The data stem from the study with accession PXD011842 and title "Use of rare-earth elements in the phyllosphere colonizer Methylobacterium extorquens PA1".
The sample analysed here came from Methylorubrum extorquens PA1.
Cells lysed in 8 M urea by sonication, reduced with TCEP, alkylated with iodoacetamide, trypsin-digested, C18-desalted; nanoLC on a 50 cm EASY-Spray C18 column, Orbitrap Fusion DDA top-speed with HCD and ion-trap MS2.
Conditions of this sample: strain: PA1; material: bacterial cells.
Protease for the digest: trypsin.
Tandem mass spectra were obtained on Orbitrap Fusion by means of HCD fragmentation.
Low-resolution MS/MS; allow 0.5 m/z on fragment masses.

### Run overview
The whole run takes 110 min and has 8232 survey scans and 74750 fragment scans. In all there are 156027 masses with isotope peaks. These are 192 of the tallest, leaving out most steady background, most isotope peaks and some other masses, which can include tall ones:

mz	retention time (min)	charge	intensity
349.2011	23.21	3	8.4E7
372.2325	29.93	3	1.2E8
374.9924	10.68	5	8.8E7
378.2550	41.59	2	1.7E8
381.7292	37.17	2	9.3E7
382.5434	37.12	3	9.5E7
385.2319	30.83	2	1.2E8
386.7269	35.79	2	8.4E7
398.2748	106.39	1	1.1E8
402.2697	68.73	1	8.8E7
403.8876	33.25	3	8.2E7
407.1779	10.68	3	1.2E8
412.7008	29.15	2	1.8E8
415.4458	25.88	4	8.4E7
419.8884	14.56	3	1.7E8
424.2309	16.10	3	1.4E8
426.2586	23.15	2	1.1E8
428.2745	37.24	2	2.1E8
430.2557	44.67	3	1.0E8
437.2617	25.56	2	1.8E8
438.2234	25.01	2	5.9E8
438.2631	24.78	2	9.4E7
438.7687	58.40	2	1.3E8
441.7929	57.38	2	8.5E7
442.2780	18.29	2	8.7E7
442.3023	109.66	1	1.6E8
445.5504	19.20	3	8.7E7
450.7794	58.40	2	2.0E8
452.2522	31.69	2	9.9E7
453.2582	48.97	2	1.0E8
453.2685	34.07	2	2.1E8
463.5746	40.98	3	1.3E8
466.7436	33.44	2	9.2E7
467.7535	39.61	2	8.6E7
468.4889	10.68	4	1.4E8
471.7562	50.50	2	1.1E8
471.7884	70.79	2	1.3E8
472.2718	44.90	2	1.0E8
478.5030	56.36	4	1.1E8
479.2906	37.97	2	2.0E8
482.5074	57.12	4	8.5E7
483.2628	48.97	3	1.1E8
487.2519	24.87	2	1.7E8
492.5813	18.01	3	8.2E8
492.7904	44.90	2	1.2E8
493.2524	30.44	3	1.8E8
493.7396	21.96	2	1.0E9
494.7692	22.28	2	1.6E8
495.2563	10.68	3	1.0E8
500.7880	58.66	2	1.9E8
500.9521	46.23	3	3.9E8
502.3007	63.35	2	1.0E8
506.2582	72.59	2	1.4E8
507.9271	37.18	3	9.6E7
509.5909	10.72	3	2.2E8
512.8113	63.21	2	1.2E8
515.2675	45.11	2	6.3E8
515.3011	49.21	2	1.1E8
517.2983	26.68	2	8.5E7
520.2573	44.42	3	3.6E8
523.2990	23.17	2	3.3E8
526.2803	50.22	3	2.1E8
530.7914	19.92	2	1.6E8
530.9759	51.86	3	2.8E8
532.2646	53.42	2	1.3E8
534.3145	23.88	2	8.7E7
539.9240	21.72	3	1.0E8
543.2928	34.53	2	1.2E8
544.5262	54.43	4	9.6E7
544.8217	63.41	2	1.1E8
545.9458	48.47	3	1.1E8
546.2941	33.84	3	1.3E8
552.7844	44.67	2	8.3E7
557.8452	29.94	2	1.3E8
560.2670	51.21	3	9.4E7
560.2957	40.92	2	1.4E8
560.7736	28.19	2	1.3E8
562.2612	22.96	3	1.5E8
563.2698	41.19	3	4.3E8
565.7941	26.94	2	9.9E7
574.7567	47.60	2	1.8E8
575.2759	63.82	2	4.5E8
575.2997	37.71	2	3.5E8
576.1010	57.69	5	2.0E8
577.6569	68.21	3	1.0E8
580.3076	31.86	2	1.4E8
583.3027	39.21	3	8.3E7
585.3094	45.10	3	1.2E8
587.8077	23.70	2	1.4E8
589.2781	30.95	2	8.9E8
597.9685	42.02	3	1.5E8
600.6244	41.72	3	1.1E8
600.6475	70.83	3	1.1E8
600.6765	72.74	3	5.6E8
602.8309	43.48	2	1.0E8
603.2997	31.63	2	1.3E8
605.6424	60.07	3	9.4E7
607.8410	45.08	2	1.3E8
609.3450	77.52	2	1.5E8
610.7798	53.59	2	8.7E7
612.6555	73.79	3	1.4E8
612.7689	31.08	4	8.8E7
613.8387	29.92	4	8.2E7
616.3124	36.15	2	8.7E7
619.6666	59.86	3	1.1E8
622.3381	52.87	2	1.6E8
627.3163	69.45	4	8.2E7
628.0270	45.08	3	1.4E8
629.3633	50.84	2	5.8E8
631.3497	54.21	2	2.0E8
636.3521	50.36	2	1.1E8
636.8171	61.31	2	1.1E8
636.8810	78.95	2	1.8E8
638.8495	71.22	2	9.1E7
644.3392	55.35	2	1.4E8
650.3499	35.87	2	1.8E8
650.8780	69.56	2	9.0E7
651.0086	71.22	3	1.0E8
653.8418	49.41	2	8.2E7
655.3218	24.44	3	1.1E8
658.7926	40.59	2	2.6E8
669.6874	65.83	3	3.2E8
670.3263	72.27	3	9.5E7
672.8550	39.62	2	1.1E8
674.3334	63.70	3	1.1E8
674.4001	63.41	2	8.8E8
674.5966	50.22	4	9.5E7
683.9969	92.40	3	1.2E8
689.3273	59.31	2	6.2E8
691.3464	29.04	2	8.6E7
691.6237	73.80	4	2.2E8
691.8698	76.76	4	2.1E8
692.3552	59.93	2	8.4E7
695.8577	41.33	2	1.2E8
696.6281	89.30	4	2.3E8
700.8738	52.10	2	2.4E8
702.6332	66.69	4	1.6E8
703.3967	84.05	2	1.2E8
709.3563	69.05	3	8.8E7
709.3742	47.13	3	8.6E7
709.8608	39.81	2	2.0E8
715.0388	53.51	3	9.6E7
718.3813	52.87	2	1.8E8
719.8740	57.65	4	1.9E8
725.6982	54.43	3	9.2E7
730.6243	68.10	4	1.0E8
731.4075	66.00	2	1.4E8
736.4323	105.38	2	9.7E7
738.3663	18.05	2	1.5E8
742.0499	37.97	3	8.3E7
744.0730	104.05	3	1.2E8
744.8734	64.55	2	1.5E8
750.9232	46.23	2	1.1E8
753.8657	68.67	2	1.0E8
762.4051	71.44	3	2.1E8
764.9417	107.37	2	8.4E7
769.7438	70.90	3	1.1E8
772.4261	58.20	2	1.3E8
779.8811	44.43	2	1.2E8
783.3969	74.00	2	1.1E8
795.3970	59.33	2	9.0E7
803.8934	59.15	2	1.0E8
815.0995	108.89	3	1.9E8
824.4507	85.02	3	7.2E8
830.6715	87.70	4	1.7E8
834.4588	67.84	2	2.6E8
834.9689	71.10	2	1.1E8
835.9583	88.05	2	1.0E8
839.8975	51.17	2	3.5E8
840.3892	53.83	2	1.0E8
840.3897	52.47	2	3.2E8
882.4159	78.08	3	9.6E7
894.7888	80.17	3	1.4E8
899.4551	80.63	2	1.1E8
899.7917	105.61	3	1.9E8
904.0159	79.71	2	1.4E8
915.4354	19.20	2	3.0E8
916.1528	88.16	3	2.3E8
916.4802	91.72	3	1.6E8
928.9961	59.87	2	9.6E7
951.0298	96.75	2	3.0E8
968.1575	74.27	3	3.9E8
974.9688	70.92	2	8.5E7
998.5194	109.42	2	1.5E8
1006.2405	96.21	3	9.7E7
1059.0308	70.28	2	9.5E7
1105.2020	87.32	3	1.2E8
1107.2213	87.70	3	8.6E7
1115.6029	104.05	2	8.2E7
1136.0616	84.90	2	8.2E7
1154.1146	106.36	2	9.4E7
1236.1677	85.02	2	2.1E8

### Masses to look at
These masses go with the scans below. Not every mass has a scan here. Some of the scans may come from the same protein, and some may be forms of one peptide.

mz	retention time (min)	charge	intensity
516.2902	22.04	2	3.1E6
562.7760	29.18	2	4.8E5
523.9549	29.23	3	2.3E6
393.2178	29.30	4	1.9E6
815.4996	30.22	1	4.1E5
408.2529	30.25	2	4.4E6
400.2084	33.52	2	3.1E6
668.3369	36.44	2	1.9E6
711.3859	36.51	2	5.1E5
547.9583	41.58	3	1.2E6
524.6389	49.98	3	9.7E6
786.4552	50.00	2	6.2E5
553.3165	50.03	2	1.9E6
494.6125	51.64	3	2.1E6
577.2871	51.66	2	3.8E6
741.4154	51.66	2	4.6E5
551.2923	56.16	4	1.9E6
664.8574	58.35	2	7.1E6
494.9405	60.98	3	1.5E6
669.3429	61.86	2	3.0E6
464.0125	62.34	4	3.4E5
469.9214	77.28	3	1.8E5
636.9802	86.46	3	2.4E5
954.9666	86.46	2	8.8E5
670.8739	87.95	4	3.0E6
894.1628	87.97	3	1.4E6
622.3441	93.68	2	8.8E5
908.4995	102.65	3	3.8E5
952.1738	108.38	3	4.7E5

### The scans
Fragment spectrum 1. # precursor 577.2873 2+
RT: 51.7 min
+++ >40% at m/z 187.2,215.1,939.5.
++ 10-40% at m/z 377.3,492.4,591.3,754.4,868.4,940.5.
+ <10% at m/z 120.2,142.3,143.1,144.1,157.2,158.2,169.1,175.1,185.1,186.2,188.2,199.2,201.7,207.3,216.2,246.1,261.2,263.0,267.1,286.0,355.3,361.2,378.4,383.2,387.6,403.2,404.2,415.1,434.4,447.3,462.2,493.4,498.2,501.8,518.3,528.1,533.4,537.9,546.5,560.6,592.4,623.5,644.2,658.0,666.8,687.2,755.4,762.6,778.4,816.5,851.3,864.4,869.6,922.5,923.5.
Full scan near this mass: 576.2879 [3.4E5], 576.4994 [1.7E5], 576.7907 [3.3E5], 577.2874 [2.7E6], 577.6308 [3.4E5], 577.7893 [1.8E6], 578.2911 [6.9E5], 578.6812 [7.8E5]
Sequences that fit:
- TLANYVDMAR	high, 99%
Source protein: Glutamine--fructose-6-phosphate aminotransferase [isomerizing] (glmS, B7KP50, Methylorubrum extorquens)
Fragment assignments: 157.2 = y(1)-H2O | 158.2 = y(1)-NH3 | 175.1 = y(1) | 187.2 = a(2) | 215.1 = b(2) | 246.1 = y(2) | 286.0 = b(3) | 377.3 = y(3) | 378.4 = y(3) M+1 | 492.4 = y(4) | 493.4 = y(4) M+1 | 591.3 = y(5) | 592.4 = y(5) M+1 | 754.4 = y(6) | 755.4 = y(6) M+1 | 868.4 = y(7) | 869.6 = y(7) M+1 | 922.5 = y(8)-NH3 | 923.5 = y(8)-NH3 M+1 | 939.5 = y(8) | 940.5 = y(8) M+1

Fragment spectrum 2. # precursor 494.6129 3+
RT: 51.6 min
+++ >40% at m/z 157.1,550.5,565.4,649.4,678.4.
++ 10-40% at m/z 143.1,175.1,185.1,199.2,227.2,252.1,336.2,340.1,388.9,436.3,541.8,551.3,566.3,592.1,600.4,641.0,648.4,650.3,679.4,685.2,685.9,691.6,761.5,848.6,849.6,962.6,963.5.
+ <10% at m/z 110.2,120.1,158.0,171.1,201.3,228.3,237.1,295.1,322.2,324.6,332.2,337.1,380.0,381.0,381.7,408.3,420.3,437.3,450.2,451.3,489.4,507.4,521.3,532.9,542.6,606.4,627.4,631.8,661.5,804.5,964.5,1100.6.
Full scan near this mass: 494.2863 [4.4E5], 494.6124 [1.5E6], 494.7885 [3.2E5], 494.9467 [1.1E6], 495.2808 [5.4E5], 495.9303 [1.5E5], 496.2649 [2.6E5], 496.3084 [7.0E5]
Sequences that fit:
- LAVVHNGIIENFR	high, 99%
Source protein: Glutamine--fructose-6-phosphate aminotransferase [isomerizing] (glmS, B7KP50, Methylorubrum extorquens)
Fragment assignments: 110.2 = H immonium | 120.1 = F immonium | 157.1 = y(1)-H2O or a(2) | 175.1 = y(1) | 185.1 = b(2) | 322.2 = y(2) | 436.3 = y(3) | 550.5 = y(9)²⁺ | 565.4 = y(4) | 649.4 = y(11)²⁺ | 661.5 = y(5)-NH3 | 678.4 = y(5) | 685.2 = y(12)²⁺ | 691.6 = b(7) | 804.5 = b(8) | 848.6 = y(7) | 849.6 = y(7) M+1 | 962.6 = y(8) | 963.5 = y(8) M+1

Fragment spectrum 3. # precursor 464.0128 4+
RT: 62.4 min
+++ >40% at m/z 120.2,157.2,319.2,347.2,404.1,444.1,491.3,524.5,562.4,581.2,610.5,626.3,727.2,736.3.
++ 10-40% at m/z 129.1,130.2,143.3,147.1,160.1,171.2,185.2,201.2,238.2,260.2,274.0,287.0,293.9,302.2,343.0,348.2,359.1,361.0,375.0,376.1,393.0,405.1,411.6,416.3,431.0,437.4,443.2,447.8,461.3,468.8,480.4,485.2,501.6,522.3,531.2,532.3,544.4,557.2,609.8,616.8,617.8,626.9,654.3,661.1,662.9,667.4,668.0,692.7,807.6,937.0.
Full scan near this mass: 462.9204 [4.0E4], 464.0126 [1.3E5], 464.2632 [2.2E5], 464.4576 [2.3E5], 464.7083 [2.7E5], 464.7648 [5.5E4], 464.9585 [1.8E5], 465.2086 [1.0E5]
Sequences that fit:
- LAVVHNGIIEN(+0.98)FRELK	low, 45%
- LAVVHN(+0.98)GIIENFRELK	very low, 35%
Source protein: Glutamine--fructose-6-phosphate aminotransferase [isomerizing] (glmS, B7KP50, Methylorubrum extorquens), if the peptide is right
Fragment assignments for the first candidate: 120.2 = F immonium | 129.1 = y(1)-H2O | 147.1 = y(1) | 157.2 = a(2) | 185.2 = b(2) | 260.2 = y(2) | 468.8 = y(7)²⁺ | 491.3 = y(12)³⁺ | 532.3 = b(14)³⁺ | 557.2 = y(14)³⁺ | 610.5 = y(10)²⁺ | 667.4 = y(11)²⁺ | 736.3 = y(12)²⁺ | 807.6 = y(6)

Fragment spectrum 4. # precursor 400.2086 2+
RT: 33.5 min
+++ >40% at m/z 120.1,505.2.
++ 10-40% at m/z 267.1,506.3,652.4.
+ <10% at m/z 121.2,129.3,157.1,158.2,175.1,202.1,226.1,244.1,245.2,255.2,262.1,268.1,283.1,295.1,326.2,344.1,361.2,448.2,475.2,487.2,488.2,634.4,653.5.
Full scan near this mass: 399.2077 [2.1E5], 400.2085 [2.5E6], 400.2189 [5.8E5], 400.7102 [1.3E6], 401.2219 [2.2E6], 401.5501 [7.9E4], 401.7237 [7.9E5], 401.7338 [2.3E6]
Sequences that fit:
- FFGSVSR	high, 99%
Source protein: DUF1134 domain-containing protein (KEC54_10165, A0AAX3WK94, Methylorubrum extorquens)
Fragment assignments: 158.2 = y(1)-NH3 | 175.1 = y(1) | 245.2 = y(2)-NH3 | 267.1 = a(2) | 295.1 = b(2) | 361.2 = y(3) | 448.2 = y(4) | 487.2 = y(5)-H2O | 505.2 = y(5) | 506.3 = y(5) M+1 | 652.4 = y(6) | 653.5 = y(6) M+1

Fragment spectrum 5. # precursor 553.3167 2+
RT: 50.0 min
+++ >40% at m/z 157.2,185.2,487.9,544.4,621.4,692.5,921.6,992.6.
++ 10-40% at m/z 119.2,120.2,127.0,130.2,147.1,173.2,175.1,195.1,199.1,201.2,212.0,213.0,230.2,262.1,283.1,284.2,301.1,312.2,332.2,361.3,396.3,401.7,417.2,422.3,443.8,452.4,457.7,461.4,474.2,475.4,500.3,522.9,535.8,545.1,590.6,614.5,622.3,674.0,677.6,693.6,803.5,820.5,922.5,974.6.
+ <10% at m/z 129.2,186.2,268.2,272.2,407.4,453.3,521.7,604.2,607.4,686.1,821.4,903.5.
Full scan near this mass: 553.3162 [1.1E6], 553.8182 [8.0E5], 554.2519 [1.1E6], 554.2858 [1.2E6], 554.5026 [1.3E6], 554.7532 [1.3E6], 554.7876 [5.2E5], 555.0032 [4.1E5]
Sequences that fit:
- IATQAFLVDK	high, 99%
Source protein: Glutamine--fructose-6-phosphate aminotransferase [isomerizing] (glmS, B7KP50, Methylorubrum extorquens)
Fragment assignments: 120.2 = F immonium | 129.2 = y(1)-H2O | 130.2 = y(1)-NH3 | 147.1 = y(1) | 157.2 = a(2) | 185.2 = b(2) | 262.1 = y(2) | 268.2 = b(3)-H2O | 361.3 = y(3) | 396.3 = b(4)-H2O | 461.4 = y(8)²⁺ | 474.2 = y(4) | 544.4 = p-H2O²⁺ | 614.5 = b(6)-H2O | 621.4 = y(5) | 622.3 = y(5) M+1 | 692.5 = y(6) | 693.6 = y(6) M+1 | 803.5 = y(7)-NH3 | 820.5 = y(7) | 821.4 = y(7) M+1 | 903.5 = y(8)-H2O | 921.6 = y(8) | 922.5 = y(8) M+1 | 974.6 = y(9)-H2O | 992.6 = y(9)

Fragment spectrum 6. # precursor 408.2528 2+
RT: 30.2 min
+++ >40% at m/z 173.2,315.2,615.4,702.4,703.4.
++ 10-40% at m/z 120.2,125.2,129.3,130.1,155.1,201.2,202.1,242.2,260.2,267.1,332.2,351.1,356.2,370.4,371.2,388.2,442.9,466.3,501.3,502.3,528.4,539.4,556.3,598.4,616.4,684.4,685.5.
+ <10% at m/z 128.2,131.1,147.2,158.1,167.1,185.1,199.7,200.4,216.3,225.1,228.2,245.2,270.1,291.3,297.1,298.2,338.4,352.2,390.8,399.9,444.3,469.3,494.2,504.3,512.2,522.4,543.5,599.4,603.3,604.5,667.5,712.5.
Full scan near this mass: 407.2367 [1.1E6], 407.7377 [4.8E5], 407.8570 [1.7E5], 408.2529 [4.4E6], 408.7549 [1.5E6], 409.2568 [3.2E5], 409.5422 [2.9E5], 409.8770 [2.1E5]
Sequences that fit:
- LSNLQLK	high, 99%
Source protein: Glutamine--fructose-6-phosphate aminotransferase [isomerizing] (glmS, B7KP50, Methylorubrum extorquens)
Fragment assignments: 147.2 = y(1) | 173.2 = a(2) | 201.2 = b(2) | 242.2 = y(2)-H2O | 260.2 = y(2) | 297.1 = b(3)-H2O | 298.2 = b(3)-NH3 | 315.2 = b(3) | 388.2 = y(3) | 501.3 = y(4) | 502.3 = y(4) M+1 | 556.3 = b(5) | 598.4 = y(5)-NH3 | 615.4 = y(5) | 616.4 = y(5) M+1 | 684.4 = y(6)-H2O | 702.4 = y(6) | 703.4 = y(6) M+1

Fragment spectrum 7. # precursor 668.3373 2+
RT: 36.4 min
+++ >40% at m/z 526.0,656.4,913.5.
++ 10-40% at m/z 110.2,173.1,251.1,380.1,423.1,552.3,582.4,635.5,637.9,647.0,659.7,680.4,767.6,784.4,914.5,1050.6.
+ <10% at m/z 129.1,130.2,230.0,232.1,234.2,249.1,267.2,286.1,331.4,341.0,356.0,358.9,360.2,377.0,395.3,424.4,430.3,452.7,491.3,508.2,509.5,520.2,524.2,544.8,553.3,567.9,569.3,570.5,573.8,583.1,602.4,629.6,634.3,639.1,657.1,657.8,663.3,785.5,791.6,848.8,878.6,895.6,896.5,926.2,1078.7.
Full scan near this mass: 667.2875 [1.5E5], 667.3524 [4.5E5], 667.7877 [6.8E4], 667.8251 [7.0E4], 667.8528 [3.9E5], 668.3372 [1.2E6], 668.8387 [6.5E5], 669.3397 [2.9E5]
Sequences that fit:
- (+43.01)-EIHEQPEVVGR	fairly high, 90%
Source protein: Glutamine--fructose-6-phosphate aminotransferase [isomerizing] (glmS, B7KP50, Methylorubrum extorquens)
Fragment assignments: 110.2 = H immonium | 173.1 = b(1) | 232.1 = y(2) | 286.1 = b(2) | 331.4 = y(3) | 395.3 = a(3) | 423.1 = b(3) | 430.3 = y(4) | 524.2 = a(4) | 526.0 = y(9)²⁺ | 552.3 = b(4) | 553.3 = b(4) M+1 | 582.4 = y(10)²⁺ | 656.4 = y(6) | 663.3 = b(5)-NH3 | 680.4 = b(5) | 767.6 = y(7)-NH3 | 784.4 = y(7) | 785.5 = y(7) M+1 | 913.5 = y(8) | 914.5 = y(8) M+1 | 1050.6 = y(9)

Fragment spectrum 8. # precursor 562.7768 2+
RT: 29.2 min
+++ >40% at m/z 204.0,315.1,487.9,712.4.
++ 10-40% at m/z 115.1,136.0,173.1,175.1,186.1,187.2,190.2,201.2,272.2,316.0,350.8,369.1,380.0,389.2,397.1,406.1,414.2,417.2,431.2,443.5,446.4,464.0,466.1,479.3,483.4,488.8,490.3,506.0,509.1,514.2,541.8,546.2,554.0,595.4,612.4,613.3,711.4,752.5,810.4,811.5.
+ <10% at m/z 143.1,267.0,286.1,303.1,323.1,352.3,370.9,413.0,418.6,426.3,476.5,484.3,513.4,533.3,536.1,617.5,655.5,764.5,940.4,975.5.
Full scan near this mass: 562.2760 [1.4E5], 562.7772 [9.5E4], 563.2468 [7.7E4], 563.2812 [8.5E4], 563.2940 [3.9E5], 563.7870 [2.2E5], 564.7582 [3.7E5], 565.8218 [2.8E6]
Sequences that fit:
- (+43.01)-AAEVVENGHR	fairly high, 85%
Source protein: DUF1134 domain-containing protein (KEC54_10165, A0AAX3WK94, Methylorubrum extorquens)
Fragment assignments: 115.1 = b(1) | 175.1 = y(1) | 186.1 = b(2) | 315.1 = b(3) | 352.3 = y(3)-NH3 | 369.1 = y(3) | 414.2 = b(4) | 483.4 = y(4) | 506.0 = y(9)²⁺ | 513.4 = b(5) | 554.0 = p-H2O²⁺ | 612.4 = y(5) | 711.4 = y(6) | 810.4 = y(7)

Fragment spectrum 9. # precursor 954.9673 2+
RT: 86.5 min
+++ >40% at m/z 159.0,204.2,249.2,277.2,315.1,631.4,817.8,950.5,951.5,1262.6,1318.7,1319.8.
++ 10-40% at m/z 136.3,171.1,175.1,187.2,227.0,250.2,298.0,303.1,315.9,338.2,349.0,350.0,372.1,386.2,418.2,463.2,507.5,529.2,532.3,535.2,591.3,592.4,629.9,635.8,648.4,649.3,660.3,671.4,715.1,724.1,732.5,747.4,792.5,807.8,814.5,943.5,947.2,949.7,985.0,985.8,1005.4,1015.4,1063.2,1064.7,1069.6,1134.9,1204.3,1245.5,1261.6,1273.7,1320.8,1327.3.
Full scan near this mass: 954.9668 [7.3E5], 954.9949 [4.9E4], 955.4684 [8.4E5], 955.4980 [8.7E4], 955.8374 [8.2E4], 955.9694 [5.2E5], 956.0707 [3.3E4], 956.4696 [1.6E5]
Sequences that fit:
- IYWQGPTLGFDVGGDGAR	high, 99%
Source protein: DUF1134 domain-containing protein (KEC54_10165, A0AAX3WK94, Methylorubrum extorquens)
Fragment assignments: 159.0 = W immonium | 175.1 = y(1) | 249.2 = a(2) | 277.2 = b(2) | 303.1 = y(3) | 418.2 = y(4) | 463.2 = b(3) | 532.3 = y(6) | 591.3 = b(4) | 631.4 = y(7) | 648.4 = b(5) | 724.1 = y(15)²⁺ | 950.5 = y(10) | 951.5 = y(10) M+1 | 1261.6 = y(13) | 1318.7 = y(14)

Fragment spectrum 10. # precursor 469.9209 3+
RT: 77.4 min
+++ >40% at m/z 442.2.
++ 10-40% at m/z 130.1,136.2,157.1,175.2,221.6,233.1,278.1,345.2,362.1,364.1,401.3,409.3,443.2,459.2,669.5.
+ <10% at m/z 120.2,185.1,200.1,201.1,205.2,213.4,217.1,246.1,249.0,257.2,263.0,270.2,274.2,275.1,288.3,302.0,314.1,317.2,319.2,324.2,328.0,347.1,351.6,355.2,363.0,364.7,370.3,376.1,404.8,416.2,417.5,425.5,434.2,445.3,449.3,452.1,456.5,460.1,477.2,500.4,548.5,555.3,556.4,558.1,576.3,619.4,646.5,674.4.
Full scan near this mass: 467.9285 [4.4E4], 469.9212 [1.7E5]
Sequences that fit:
- TMMLVYNLPAVR	high, 99%
Source protein: DUF1134 domain-containing protein (KEC54_10165, A0AAX3WK94, Methylorubrum extorquens)
Fragment assignments: 136.2 = Y immonium | 157.1 = y(1)-H2O | 175.2 = y(1) | 221.6 = y(4)²⁺ | 233.1 = b(2) | 257.2 = y(2)-NH3 | 274.2 = y(2) | 345.2 = y(3) | 364.1 = b(3) | 442.2 = y(4) | 443.2 = y(4) M+1 | 459.2 = b(4)-H2O | 477.2 = b(4) | 555.3 = y(5) | 576.3 = b(5) | 669.5 = y(6)

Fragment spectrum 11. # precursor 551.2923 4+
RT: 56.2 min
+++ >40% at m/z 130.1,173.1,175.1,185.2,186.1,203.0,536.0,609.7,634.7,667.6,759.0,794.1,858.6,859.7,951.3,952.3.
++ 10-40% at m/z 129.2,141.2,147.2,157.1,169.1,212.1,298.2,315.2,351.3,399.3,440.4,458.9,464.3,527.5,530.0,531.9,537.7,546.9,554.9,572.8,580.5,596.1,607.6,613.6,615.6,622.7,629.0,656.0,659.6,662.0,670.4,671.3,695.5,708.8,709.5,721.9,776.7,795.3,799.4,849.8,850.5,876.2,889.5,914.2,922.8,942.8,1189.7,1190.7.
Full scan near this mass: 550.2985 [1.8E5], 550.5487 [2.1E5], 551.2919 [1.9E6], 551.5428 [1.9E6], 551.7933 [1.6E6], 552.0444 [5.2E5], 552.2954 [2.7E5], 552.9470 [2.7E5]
Sequences that fit:
- TTVGQEAVVKFDKEGVYGFK	high, 99%
Source protein: Pseudoazurin (KEC54_06190, A0AAX3WJW1, Methylorubrum extorquens)
Fragment assignments: 129.2 = y(1)-H2O | 147.2 = y(1) | 175.1 = a(2) | 203.0 = b(2) | 351.3 = y(3) | 464.3 = y(8)²⁺ | 546.9 = p-H2O⁴⁺ | 615.6 = y(16)³⁺ | 634.7 = y(17)³⁺ | 659.6 = y(11)²⁺ | 667.6 = y(18)³⁺ | 670.4 = y(6) | 708.8 = y(12)²⁺ | 794.1 = y(14)²⁺ | 799.4 = y(7) | 858.6 = y(15)²⁺ | 922.8 = y(16)²⁺ | 951.3 = y(17)²⁺ | 1189.7 = y(10) | 1190.7 = y(10) M+1

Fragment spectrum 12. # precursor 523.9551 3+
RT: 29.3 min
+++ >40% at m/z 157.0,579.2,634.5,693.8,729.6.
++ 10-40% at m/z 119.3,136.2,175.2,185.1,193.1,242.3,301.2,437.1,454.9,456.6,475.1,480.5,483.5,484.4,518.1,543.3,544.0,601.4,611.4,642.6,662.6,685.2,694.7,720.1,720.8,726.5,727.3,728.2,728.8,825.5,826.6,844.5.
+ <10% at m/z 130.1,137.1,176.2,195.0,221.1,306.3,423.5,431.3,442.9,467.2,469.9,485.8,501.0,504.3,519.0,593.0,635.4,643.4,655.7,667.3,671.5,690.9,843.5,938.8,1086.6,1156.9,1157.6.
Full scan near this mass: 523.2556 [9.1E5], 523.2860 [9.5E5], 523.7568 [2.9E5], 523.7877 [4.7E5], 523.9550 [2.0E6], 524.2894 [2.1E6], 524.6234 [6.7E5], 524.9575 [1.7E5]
Against scan 5, the neutral mass is about 464.22 Da heavier. Shared peaks include that scan's b(2). Shifted by that mass, divided by the ion's charge: that scan's y(1) to 611.4 (y(5) here), y(2) to 726.5 (y(6) here), y(3) to 825.5 (y(7) here), y(8)²⁺ to 693.8 (y(12)²⁺ here).
Sequences that fit:
- IATQAFLVDKGNHR	high, 99%
Source protein: Glutamine--fructose-6-phosphate aminotransferase [isomerizing] (glmS, B7KP50, Methylorubrum extorquens)
Fragment assignments: 175.2 = y(1) | 185.1 = b(2) | 242.3 = y(4)²⁺ | 306.3 = y(5)²⁺ | 467.2 = b(5)-H2O | 469.9 = y(8)²⁺ | 480.5 = b(9)²⁺ | 518.1 = p-H2O³⁺ | 543.3 = y(9)²⁺ | 579.2 = y(10)²⁺ | 611.4 = y(5) | 693.8 = y(12)²⁺ | 720.1 = y(13)-H2O²⁺ | 726.5 = y(6) | 728.8 = y(13)²⁺ | 825.5 = y(7) | 826.6 = y(7) M+1 | 844.5 = b(8)

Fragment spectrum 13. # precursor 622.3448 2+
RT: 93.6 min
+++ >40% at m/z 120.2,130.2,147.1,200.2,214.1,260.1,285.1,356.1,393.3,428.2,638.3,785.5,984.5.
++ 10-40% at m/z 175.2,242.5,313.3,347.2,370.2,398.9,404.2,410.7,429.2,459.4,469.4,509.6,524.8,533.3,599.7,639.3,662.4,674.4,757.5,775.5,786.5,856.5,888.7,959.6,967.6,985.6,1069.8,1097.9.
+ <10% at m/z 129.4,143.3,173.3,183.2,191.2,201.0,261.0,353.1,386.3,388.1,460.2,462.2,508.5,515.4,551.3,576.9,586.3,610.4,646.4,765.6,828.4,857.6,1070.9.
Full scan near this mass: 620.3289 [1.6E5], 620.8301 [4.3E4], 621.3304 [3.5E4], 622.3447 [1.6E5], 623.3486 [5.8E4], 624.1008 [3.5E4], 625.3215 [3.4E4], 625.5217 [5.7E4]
Sequences that fit:
- (+43.01)-RLDPLFAQIQ	fairly high, 85%
Source protein: Pseudoazurin (KEC54_06190, A0AAX3WJW1, Methylorubrum extorquens)
Fragment assignments: 120.2 = F immonium | 147.1 = y(1) | 200.2 = b(1) | 260.1 = y(2) | 285.1 = a(2) | 313.3 = b(2) | 370.2 = y(3)-H2O | 388.1 = y(3) | 393.3 = b(6)²⁺ | 428.2 = b(3) | 429.2 = b(3) M+1 | 459.4 = y(4) | 610.4 = a(5) | 638.3 = b(5) | 639.3 = b(5) M+1 | 785.5 = b(6) | 786.5 = b(6) M+1 | 856.5 = b(7) | 857.6 = b(7) M+1 | 967.6 = b(8)-NH3 | 984.5 = b(8) | 985.6 = b(8) M+1

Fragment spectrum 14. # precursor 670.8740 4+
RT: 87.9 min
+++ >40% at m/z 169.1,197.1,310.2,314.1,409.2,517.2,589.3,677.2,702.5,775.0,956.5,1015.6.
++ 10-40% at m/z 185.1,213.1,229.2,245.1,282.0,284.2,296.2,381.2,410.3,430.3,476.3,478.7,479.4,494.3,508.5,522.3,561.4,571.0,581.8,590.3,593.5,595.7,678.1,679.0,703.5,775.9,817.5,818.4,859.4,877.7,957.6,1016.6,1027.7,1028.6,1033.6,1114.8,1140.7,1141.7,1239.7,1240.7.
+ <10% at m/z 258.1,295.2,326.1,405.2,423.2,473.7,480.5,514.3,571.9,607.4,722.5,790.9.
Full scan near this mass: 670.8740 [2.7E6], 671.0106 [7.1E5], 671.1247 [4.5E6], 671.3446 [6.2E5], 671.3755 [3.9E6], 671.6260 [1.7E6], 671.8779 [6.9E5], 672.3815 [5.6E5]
Sequences that fit:
- HGPIALIDESVPVIVIAPHDAIFEK	high, 99%
Source protein: Glutamine--fructose-6-phosphate aminotransferase [isomerizing] (glmS, B7KP50, Methylorubrum extorquens)
Fragment assignments: 295.2 = b(6)²⁺ | 405.2 = b(4) or y(3)-H2O | 409.2 = b(8)²⁺ | 423.2 = y(3) | 430.3 = y(7)²⁺ | 476.3 = b(5) | 514.3 = y(9)²⁺ | 517.2 = y(14)³⁺ or b(10)²⁺ | 561.4 = a(6) | 571.0 = y(10)²⁺ | 589.3 = b(6) | 590.3 = b(6) M+1 | 607.4 = y(5) | 677.2 = y(12)²⁺ | 702.5 = b(7) | 703.5 = b(7) M+1 | 722.5 = y(6) | 775.0 = y(14)²⁺ | 817.5 = b(8) | 818.4 = b(8) M+1 | 859.4 = y(7) or y(16)-H2O²⁺ | 956.5 = y(8) | 957.6 = y(8) M+1 | 1015.6 = b(10)-H2O | 1016.6 = b(10)-H2O M+1 | 1027.7 = y(9) | 1028.6 = y(9) M+1 | 1033.6 = b(10) | 1140.7 = y(10) | 1141.7 = y(10) M+1 | 1239.7 = y(11) | 1240.7 = y(11) M+1

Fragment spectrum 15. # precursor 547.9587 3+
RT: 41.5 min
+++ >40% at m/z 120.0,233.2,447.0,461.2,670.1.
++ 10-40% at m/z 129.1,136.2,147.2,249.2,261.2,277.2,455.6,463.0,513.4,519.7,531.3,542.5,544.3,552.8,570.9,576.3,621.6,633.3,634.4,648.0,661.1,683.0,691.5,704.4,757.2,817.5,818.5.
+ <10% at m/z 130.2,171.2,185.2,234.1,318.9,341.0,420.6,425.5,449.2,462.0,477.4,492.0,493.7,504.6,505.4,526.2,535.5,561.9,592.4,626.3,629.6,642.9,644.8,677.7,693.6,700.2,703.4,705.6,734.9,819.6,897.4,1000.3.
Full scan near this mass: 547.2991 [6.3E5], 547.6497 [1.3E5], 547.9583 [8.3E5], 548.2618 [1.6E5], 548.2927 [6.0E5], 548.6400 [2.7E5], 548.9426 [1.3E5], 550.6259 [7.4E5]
Sequences that fit:
- FLPTDK(+43.01)GHNVETIK	medium, 65%
- (+43.01)-FLPTDKGHNVETIK	very low, 15%
Source protein: Pseudoazurin (KEC54_06190, A0AAX3WJW1, Methylorubrum extorquens)
Fragment assignments for the first candidate: 120.0 = F immonium | 129.1 = y(1)-H2O | 147.2 = y(1) | 233.2 = a(2) | 261.2 = b(2) | 449.2 = y(8)²⁺ | 461.2 = y(12)³⁺ or b(8)-H2O²⁺ | 592.4 = y(10)²⁺ | 642.9 = y(11)²⁺ | 691.5 = y(12)²⁺ | 703.4 = y(6) | 897.4 = y(8)

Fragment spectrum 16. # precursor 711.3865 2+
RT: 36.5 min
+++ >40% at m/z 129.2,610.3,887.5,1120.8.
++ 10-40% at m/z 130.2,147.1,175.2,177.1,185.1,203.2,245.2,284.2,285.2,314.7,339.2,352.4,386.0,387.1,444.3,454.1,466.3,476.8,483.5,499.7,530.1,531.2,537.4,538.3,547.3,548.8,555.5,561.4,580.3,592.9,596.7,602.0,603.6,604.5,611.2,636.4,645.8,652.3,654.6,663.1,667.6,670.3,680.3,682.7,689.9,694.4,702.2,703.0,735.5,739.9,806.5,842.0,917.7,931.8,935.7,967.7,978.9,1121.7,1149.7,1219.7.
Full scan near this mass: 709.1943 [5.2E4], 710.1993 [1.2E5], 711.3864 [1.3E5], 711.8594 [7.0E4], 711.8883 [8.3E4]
Sequences that fit:
- TTVGQEAVVKFDK	high, 99%
Source protein: Pseudoazurin (KEC54_06190, A0AAX3WJW1, Methylorubrum extorquens)
Fragment assignments: 129.2 = y(1)-H2O | 147.1 = y(1) | 175.2 = a(2) | 185.1 = b(2)-H2O | 203.2 = b(2) | 245.2 = y(2)-NH3 | 284.2 = b(3)-H2O | 537.4 = y(4) | 610.3 = y(11)²⁺ | 636.4 = y(5) | 670.3 = b(7)-NH3 | 735.5 = y(6) | 806.5 = y(7) | 917.7 = y(8)-H2O | 935.7 = y(8) | 1120.8 = y(10) | 1121.7 = y(10) M+1 | 1219.7 = y(11)

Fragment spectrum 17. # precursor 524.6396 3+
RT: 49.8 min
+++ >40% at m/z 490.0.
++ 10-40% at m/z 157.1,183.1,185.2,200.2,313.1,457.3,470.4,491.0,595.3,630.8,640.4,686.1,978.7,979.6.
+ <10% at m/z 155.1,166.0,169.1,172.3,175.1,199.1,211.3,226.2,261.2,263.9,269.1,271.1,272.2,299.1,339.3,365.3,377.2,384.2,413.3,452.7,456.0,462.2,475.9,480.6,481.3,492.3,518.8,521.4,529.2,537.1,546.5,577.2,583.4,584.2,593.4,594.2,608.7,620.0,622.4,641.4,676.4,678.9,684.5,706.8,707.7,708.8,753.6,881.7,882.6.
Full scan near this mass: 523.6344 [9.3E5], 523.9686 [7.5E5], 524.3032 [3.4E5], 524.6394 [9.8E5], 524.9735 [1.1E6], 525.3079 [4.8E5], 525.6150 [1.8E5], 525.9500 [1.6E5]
Sequences that fit:
- LAQAPLPGAIGIGHTR	high, 99%
Source protein: Glutamine--fructose-6-phosphate aminotransferase [isomerizing] (glmS, B7KP50, Methylorubrum extorquens)
Fragment assignments: 175.1 = y(1) | 185.2 = b(2) | 384.2 = b(4) | 413.3 = y(3) | 470.4 = y(4) | 481.3 = b(5) | 490.0 = y(10)²⁺ | 518.8 = p-H2O³⁺ | 546.5 = y(11)²⁺ | 583.4 = y(5) | 595.3 = y(12)²⁺ | 622.4 = y(6)-H2O | 630.8 = y(13)²⁺ | 640.4 = y(6) | 641.4 = y(6) M+1 | 753.6 = y(7) | 978.7 = y(10)

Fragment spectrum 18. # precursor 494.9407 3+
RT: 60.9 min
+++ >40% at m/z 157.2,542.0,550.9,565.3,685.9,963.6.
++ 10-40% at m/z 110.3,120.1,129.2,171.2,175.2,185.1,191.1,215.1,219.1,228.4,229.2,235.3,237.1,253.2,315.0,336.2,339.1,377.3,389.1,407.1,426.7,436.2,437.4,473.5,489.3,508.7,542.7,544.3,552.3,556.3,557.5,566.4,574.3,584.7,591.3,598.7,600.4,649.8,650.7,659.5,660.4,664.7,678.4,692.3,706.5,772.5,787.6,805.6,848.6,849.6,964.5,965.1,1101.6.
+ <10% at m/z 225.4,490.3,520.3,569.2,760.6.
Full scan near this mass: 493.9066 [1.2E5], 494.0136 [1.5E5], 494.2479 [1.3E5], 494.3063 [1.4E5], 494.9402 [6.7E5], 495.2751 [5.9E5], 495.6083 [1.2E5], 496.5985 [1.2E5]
Relative to scan 2, the neutral mass is about 0.98 Da heavier. Recurring here: scan 2's b(2), y(1), y(3), y(4), y(5), y(7), y(9)²⁺ and y(11)²⁺.
Sequences that fit:
- LAVVHN(+0.98)GIIENFR	high, 98%
Source protein: Glutamine--fructose-6-phosphate aminotransferase [isomerizing] (glmS, B7KP50, Methylorubrum extorquens)
Fragment assignments: 110.3 = H immonium | 120.1 = F immonium | 157.2 = a(2) or y(1)-H2O | 175.2 = y(1) | 185.1 = b(2) | 436.2 = y(3) | 489.3 = p-H2O³⁺ | 520.3 = b(5) | 550.9 = y(9)²⁺ | 565.3 = y(4) | 600.4 = y(10)²⁺ | 649.8 = y(11)²⁺ | 678.4 = y(5) | 692.3 = b(7) | 805.6 = b(8) | 848.6 = y(7) | 849.6 = y(7) M+1 | 963.6 = y(8) | 964.5 = y(8) M+1

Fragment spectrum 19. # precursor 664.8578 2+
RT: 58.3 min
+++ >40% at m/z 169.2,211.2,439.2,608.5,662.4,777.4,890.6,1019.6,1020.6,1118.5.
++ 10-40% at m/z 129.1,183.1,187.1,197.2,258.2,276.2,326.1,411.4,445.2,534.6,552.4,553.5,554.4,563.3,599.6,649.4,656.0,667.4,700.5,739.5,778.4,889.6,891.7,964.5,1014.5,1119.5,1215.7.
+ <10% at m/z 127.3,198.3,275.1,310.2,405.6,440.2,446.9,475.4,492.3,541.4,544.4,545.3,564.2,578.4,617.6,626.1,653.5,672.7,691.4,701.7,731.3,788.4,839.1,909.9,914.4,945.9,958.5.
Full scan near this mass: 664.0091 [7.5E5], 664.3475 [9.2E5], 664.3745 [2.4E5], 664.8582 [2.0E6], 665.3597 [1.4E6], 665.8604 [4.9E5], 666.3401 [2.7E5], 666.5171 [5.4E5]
Sequences that fit:
- LPVEIDVASETR	high, 99%
Source protein: Glutamine--fructose-6-phosphate aminotransferase [isomerizing] (glmS, B7KP50, Methylorubrum extorquens)
Fragment assignments: 183.1 = a(2) | 211.2 = b(2) | 258.2 = y(2)-H2O | 276.2 = y(2) | 310.2 = b(3) | 411.4 = a(4) | 439.2 = b(4) | 440.2 = b(4) M+1 | 492.3 = y(4) | 552.4 = b(5) | 563.3 = y(5) | 564.2 = y(5) M+1 | 608.5 = y(11)²⁺ | 649.4 = b(6)-H2O | 656.0 = p-H2O²⁺ | 662.4 = y(6) | 667.4 = b(6) | 777.4 = y(7) | 778.4 = y(7) M+1 | 890.6 = y(8) | 891.7 = y(8) M+1 | 1019.6 = y(9) | 1020.6 = y(9) M+1 | 1118.5 = y(10) | 1119.5 = y(10) M+1 | 1215.7 = y(11)

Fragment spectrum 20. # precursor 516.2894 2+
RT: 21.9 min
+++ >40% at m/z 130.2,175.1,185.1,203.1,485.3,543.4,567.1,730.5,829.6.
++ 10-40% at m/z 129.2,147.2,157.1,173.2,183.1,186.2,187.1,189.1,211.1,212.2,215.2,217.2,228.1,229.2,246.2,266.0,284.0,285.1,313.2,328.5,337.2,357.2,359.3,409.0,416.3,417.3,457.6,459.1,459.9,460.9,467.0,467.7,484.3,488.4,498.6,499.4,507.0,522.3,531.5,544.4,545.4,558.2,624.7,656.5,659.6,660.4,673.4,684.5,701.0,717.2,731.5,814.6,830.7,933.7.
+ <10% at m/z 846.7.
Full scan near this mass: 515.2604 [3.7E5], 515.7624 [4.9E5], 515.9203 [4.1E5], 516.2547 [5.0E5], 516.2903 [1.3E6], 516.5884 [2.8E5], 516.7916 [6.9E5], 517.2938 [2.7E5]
Relative to scan 16, the neutral mass is about 390.19 Da lighter. Shared peaks include that scan's b(2) and y(1). Moved by the same mass: scan 16's y(5) to 246.2 (y(2) here), y(7) to 416.3 (y(4) here), y(10) to 730.5 (y(7) here), y(11) to 829.6 (y(8) here).
Sequences that fit:
- TTVGQEAVVK	high, 99%
Source protein: Pseudoazurin (KEC54_06190, A0AAX3WJW1, Methylorubrum extorquens)
Fragment assignments: 129.2 = y(1)-H2O | 147.2 = y(1) | 175.1 = a(2) | 185.1 = b(2)-H2O | 203.1 = b(2) | 246.2 = y(2) | 359.3 = b(4) | 416.3 = y(4) | 656.5 = y(6)-NH3 | 673.4 = y(6) | 730.5 = y(7) | 731.5 = y(7) M+1 | 829.6 = y(8) | 830.7 = y(8) M+1

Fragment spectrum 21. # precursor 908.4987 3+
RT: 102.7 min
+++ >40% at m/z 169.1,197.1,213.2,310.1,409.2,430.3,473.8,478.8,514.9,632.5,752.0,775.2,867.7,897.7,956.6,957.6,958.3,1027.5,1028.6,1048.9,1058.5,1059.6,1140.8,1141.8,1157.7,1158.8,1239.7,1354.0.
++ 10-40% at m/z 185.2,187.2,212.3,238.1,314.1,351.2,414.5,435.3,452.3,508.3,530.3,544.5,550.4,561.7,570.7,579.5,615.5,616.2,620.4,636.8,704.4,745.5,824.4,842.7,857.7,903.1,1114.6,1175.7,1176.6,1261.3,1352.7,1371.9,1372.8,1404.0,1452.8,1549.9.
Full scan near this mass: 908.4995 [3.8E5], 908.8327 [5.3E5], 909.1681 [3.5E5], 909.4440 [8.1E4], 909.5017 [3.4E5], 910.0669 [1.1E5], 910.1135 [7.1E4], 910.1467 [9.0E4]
Sequences that fit: no peptide assigned

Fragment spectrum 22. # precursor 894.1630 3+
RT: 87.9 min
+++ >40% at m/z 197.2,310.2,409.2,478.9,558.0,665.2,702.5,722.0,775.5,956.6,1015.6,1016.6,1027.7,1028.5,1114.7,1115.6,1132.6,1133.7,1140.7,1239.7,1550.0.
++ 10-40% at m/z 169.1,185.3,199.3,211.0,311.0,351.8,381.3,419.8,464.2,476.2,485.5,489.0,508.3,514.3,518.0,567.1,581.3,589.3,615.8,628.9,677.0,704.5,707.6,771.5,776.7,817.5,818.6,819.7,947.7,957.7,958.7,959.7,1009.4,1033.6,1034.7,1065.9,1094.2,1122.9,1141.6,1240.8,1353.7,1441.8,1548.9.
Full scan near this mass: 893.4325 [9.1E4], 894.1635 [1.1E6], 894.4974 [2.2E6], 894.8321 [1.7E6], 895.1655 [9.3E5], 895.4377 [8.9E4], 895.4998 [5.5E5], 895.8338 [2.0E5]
The same neutral mass as scan 14, at another charge and at about the same time. Recurring here: that scan's b(8)²⁺, b(10), y(8), y(9), y(9)²⁺, y(10), y(11) and y(12)²⁺.
Sequences that fit:
- HGPIALIDESVPVIVIAPHDAIFEK	high, 99%
Source protein: Glutamine--fructose-6-phosphate aminotransferase [isomerizing] (glmS, B7KP50, Methylorubrum extorquens)
Fragment assignments: 351.8 = b(7)²⁺ | 409.2 = b(8)²⁺ | 476.2 = b(5) | 514.3 = y(9)²⁺ | 567.1 = b(11)²⁺ | 589.3 = b(6) | 665.2 = b(13)²⁺ | 677.0 = y(12)²⁺ | 702.5 = b(7) | 704.5 = y(6)-H2O | 817.5 = b(8) | 818.6 = b(8) M+1 | 956.6 = y(8) | 957.7 = y(8) M+1 | 1015.6 = b(10)-H2O | 1027.7 = y(9) | 1028.5 = y(9) M+1 | 1033.6 = b(10) | 1034.7 = b(10) M+1 | 1094.2 = y(20)-H2O²⁺ | 1114.7 = b(11)-H2O | 1115.6 = b(11)-H2O M+1 | 1132.6 = b(11) | 1133.7 = b(11) M+1 | 1140.7 = y(10) | 1141.6 = y(10) M+1 | 1239.7 = y(11) | 1240.8 = y(11) M+1 | 1441.8 = b(14) | 1548.9 = y(14)

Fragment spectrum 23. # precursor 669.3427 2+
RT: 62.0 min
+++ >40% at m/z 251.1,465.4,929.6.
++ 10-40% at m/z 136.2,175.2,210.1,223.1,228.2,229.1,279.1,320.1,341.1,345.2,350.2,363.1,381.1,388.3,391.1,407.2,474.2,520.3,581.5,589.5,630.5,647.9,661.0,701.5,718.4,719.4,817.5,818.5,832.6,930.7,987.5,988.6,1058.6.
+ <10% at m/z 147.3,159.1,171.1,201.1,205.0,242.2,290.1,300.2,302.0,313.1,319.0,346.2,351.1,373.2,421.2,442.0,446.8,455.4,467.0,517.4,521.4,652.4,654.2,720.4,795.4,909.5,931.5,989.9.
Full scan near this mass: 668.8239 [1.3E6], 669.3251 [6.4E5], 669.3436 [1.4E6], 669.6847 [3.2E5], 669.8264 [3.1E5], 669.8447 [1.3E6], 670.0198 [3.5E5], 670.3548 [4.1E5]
Sequences that fit:
- GTSYPMALEGALK	high, 99%
Source protein: Glutamine--fructose-6-phosphate aminotransferase [isomerizing] (glmS, B7KP50, Methylorubrum extorquens)
Fragment assignments: 136.2 = Y immonium | 147.3 = y(1) | 159.1 = b(2) | 228.2 = b(3)-H2O | 242.2 = y(2)-H2O | 388.3 = y(4) | 391.1 = b(4)-H2O | 465.4 = y(9)²⁺ | 517.4 = y(5) | 630.5 = y(6) | 701.5 = y(7) | 832.6 = y(8) | 929.6 = y(9) | 930.7 = y(9) M+1

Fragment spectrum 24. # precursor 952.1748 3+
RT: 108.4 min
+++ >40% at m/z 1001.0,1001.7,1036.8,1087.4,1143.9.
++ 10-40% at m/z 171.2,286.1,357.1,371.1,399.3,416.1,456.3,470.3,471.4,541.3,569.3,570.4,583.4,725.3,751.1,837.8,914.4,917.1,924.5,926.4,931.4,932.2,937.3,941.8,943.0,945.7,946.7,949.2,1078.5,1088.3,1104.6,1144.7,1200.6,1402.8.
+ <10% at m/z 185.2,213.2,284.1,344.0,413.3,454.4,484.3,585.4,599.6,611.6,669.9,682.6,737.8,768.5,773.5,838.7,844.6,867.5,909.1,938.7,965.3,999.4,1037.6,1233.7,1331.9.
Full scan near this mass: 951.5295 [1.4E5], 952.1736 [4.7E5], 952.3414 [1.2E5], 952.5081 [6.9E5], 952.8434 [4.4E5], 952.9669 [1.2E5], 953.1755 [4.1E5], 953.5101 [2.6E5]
Sequences that fit:
- AVVDALITAPGLMAEAVKMEAEVEGLAR	high, 99%
Source protein: Glutamine--fructose-6-phosphate aminotransferase [isomerizing] (glmS, B7KP50, Methylorubrum extorquens)
Fragment assignments: 171.2 = b(2) | 399.3 = y(4)-NH3 | 416.1 = y(4) | 456.3 = b(5) | 541.3 = a(6) | 569.3 = b(6) | 570.4 = b(6) M+1 | 682.6 = b(7) | 725.3 = y(21)³⁺ | 773.5 = y(7) | 844.6 = y(8) | 924.5 = y(17)²⁺ | 941.8 = b(19)²⁺ | 1001.0 = y(19)²⁺ | 1036.8 = y(20)²⁺ | 1087.4 = y(21)²⁺ | 1104.6 = y(10) | 1143.9 = y(22)²⁺ | 1200.6 = y(23)²⁺ | 1402.8 = y(13)

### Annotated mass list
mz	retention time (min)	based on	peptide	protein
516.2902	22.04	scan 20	TTVGQEAVVK	Pseudoazurin (A0AAX3WJW1)
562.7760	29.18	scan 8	(+43.01)-AAEVVENGHR	DUF1134 domain-containing protein (A0AAX3WK94)
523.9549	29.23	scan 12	IATQAFLVDKGNHR	glmS
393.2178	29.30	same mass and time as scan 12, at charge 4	IATQAFLVDKGNHR	glmS
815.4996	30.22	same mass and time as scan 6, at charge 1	LSNLQLK	glmS
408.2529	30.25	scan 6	LSNLQLK	glmS
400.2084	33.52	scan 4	FFGSVSR	DUF1134 domain-containing protein (A0AAX3WK94)
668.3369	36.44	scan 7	(+43.01)-EIHEQPEVVGR	glmS
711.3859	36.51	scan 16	TTVGQEAVVKFDK	Pseudoazurin (A0AAX3WJW1)
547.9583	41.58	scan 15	FLPTDK(+43.01)GHNVETIK (site uncertain)	Pseudoazurin (A0AAX3WJW1)
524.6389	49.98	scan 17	LAQAPLPGAIGIGHTR	glmS
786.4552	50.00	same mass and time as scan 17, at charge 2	LAQAPLPGAIGIGHTR	glmS
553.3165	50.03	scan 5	IATQAFLVDK	glmS
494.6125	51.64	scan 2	LAVVHNGIIENFR	glmS
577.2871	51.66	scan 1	TLANYVDMAR	glmS
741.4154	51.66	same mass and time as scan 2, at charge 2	LAVVHNGIIENFR	glmS
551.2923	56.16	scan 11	TTVGQEAVVKFDKEGVYGFK	Pseudoazurin (A0AAX3WJW1)
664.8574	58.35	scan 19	LPVEIDVASETR	glmS
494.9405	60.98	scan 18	LAVVHN(+0.98)GIIENFR	glmS
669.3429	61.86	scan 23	GTSYPMALEGALK	glmS
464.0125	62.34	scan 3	LAVVHNGIIEN(+0.98)FRELK (only a guess)	glmS, if the peptide is right
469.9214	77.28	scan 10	TMMLVYNLPAVR	DUF1134 domain-containing protein (A0AAX3WK94)
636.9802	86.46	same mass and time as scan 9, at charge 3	IYWQGPTLGFDVGGDGAR	DUF1134 domain-containing protein (A0AAX3WK94)
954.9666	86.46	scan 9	IYWQGPTLGFDVGGDGAR	DUF1134 domain-containing protein (A0AAX3WK94)
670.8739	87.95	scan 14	HGPIALIDESVPVIVIAPHDAIFEK	glmS
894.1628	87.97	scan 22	HGPIALIDESVPVIVIAPHDAIFEK	glmS
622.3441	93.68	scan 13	(+43.01)-RLDPLFAQIQ	Pseudoazurin (A0AAX3WJW1)
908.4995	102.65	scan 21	not assigned	-
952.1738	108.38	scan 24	AVVDALITAPGLMAEAVKMEAEVEGLAR	glmS

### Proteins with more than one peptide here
- Scans 1, 2, 5, 6, 7, 12, 14, 17, 18, 19, 22, 23 and 24: 11 peptides of Glutamine--fructose-6-phosphate aminotransferase [isomerizing] (glmS, B7KP50, Methylorubrum extorquens). These scans cover residues 51-73, 93-105, 236-249, 255-275, 319-330, 431-458, 472-484 and 503-527 of its 608 residues. Scan 3 may belong here too.
- Scans 4, 8, 9 and 10: 4 peptides of DUF1134 domain-containing protein (KEC54_10165, A0AAX3WK94, Methylorubrum extorquens). These scans cover residues 50-66 and 116-145 of its 205 residues.
- Scans 11, 13, 15, 16 and 20: 5 peptides of Pseudoazurin (KEC54_06190, A0AAX3WJW1, Methylorubrum extorquens). These scans cover residues 58-71, 83-102 and 139-148 of its 148 residues.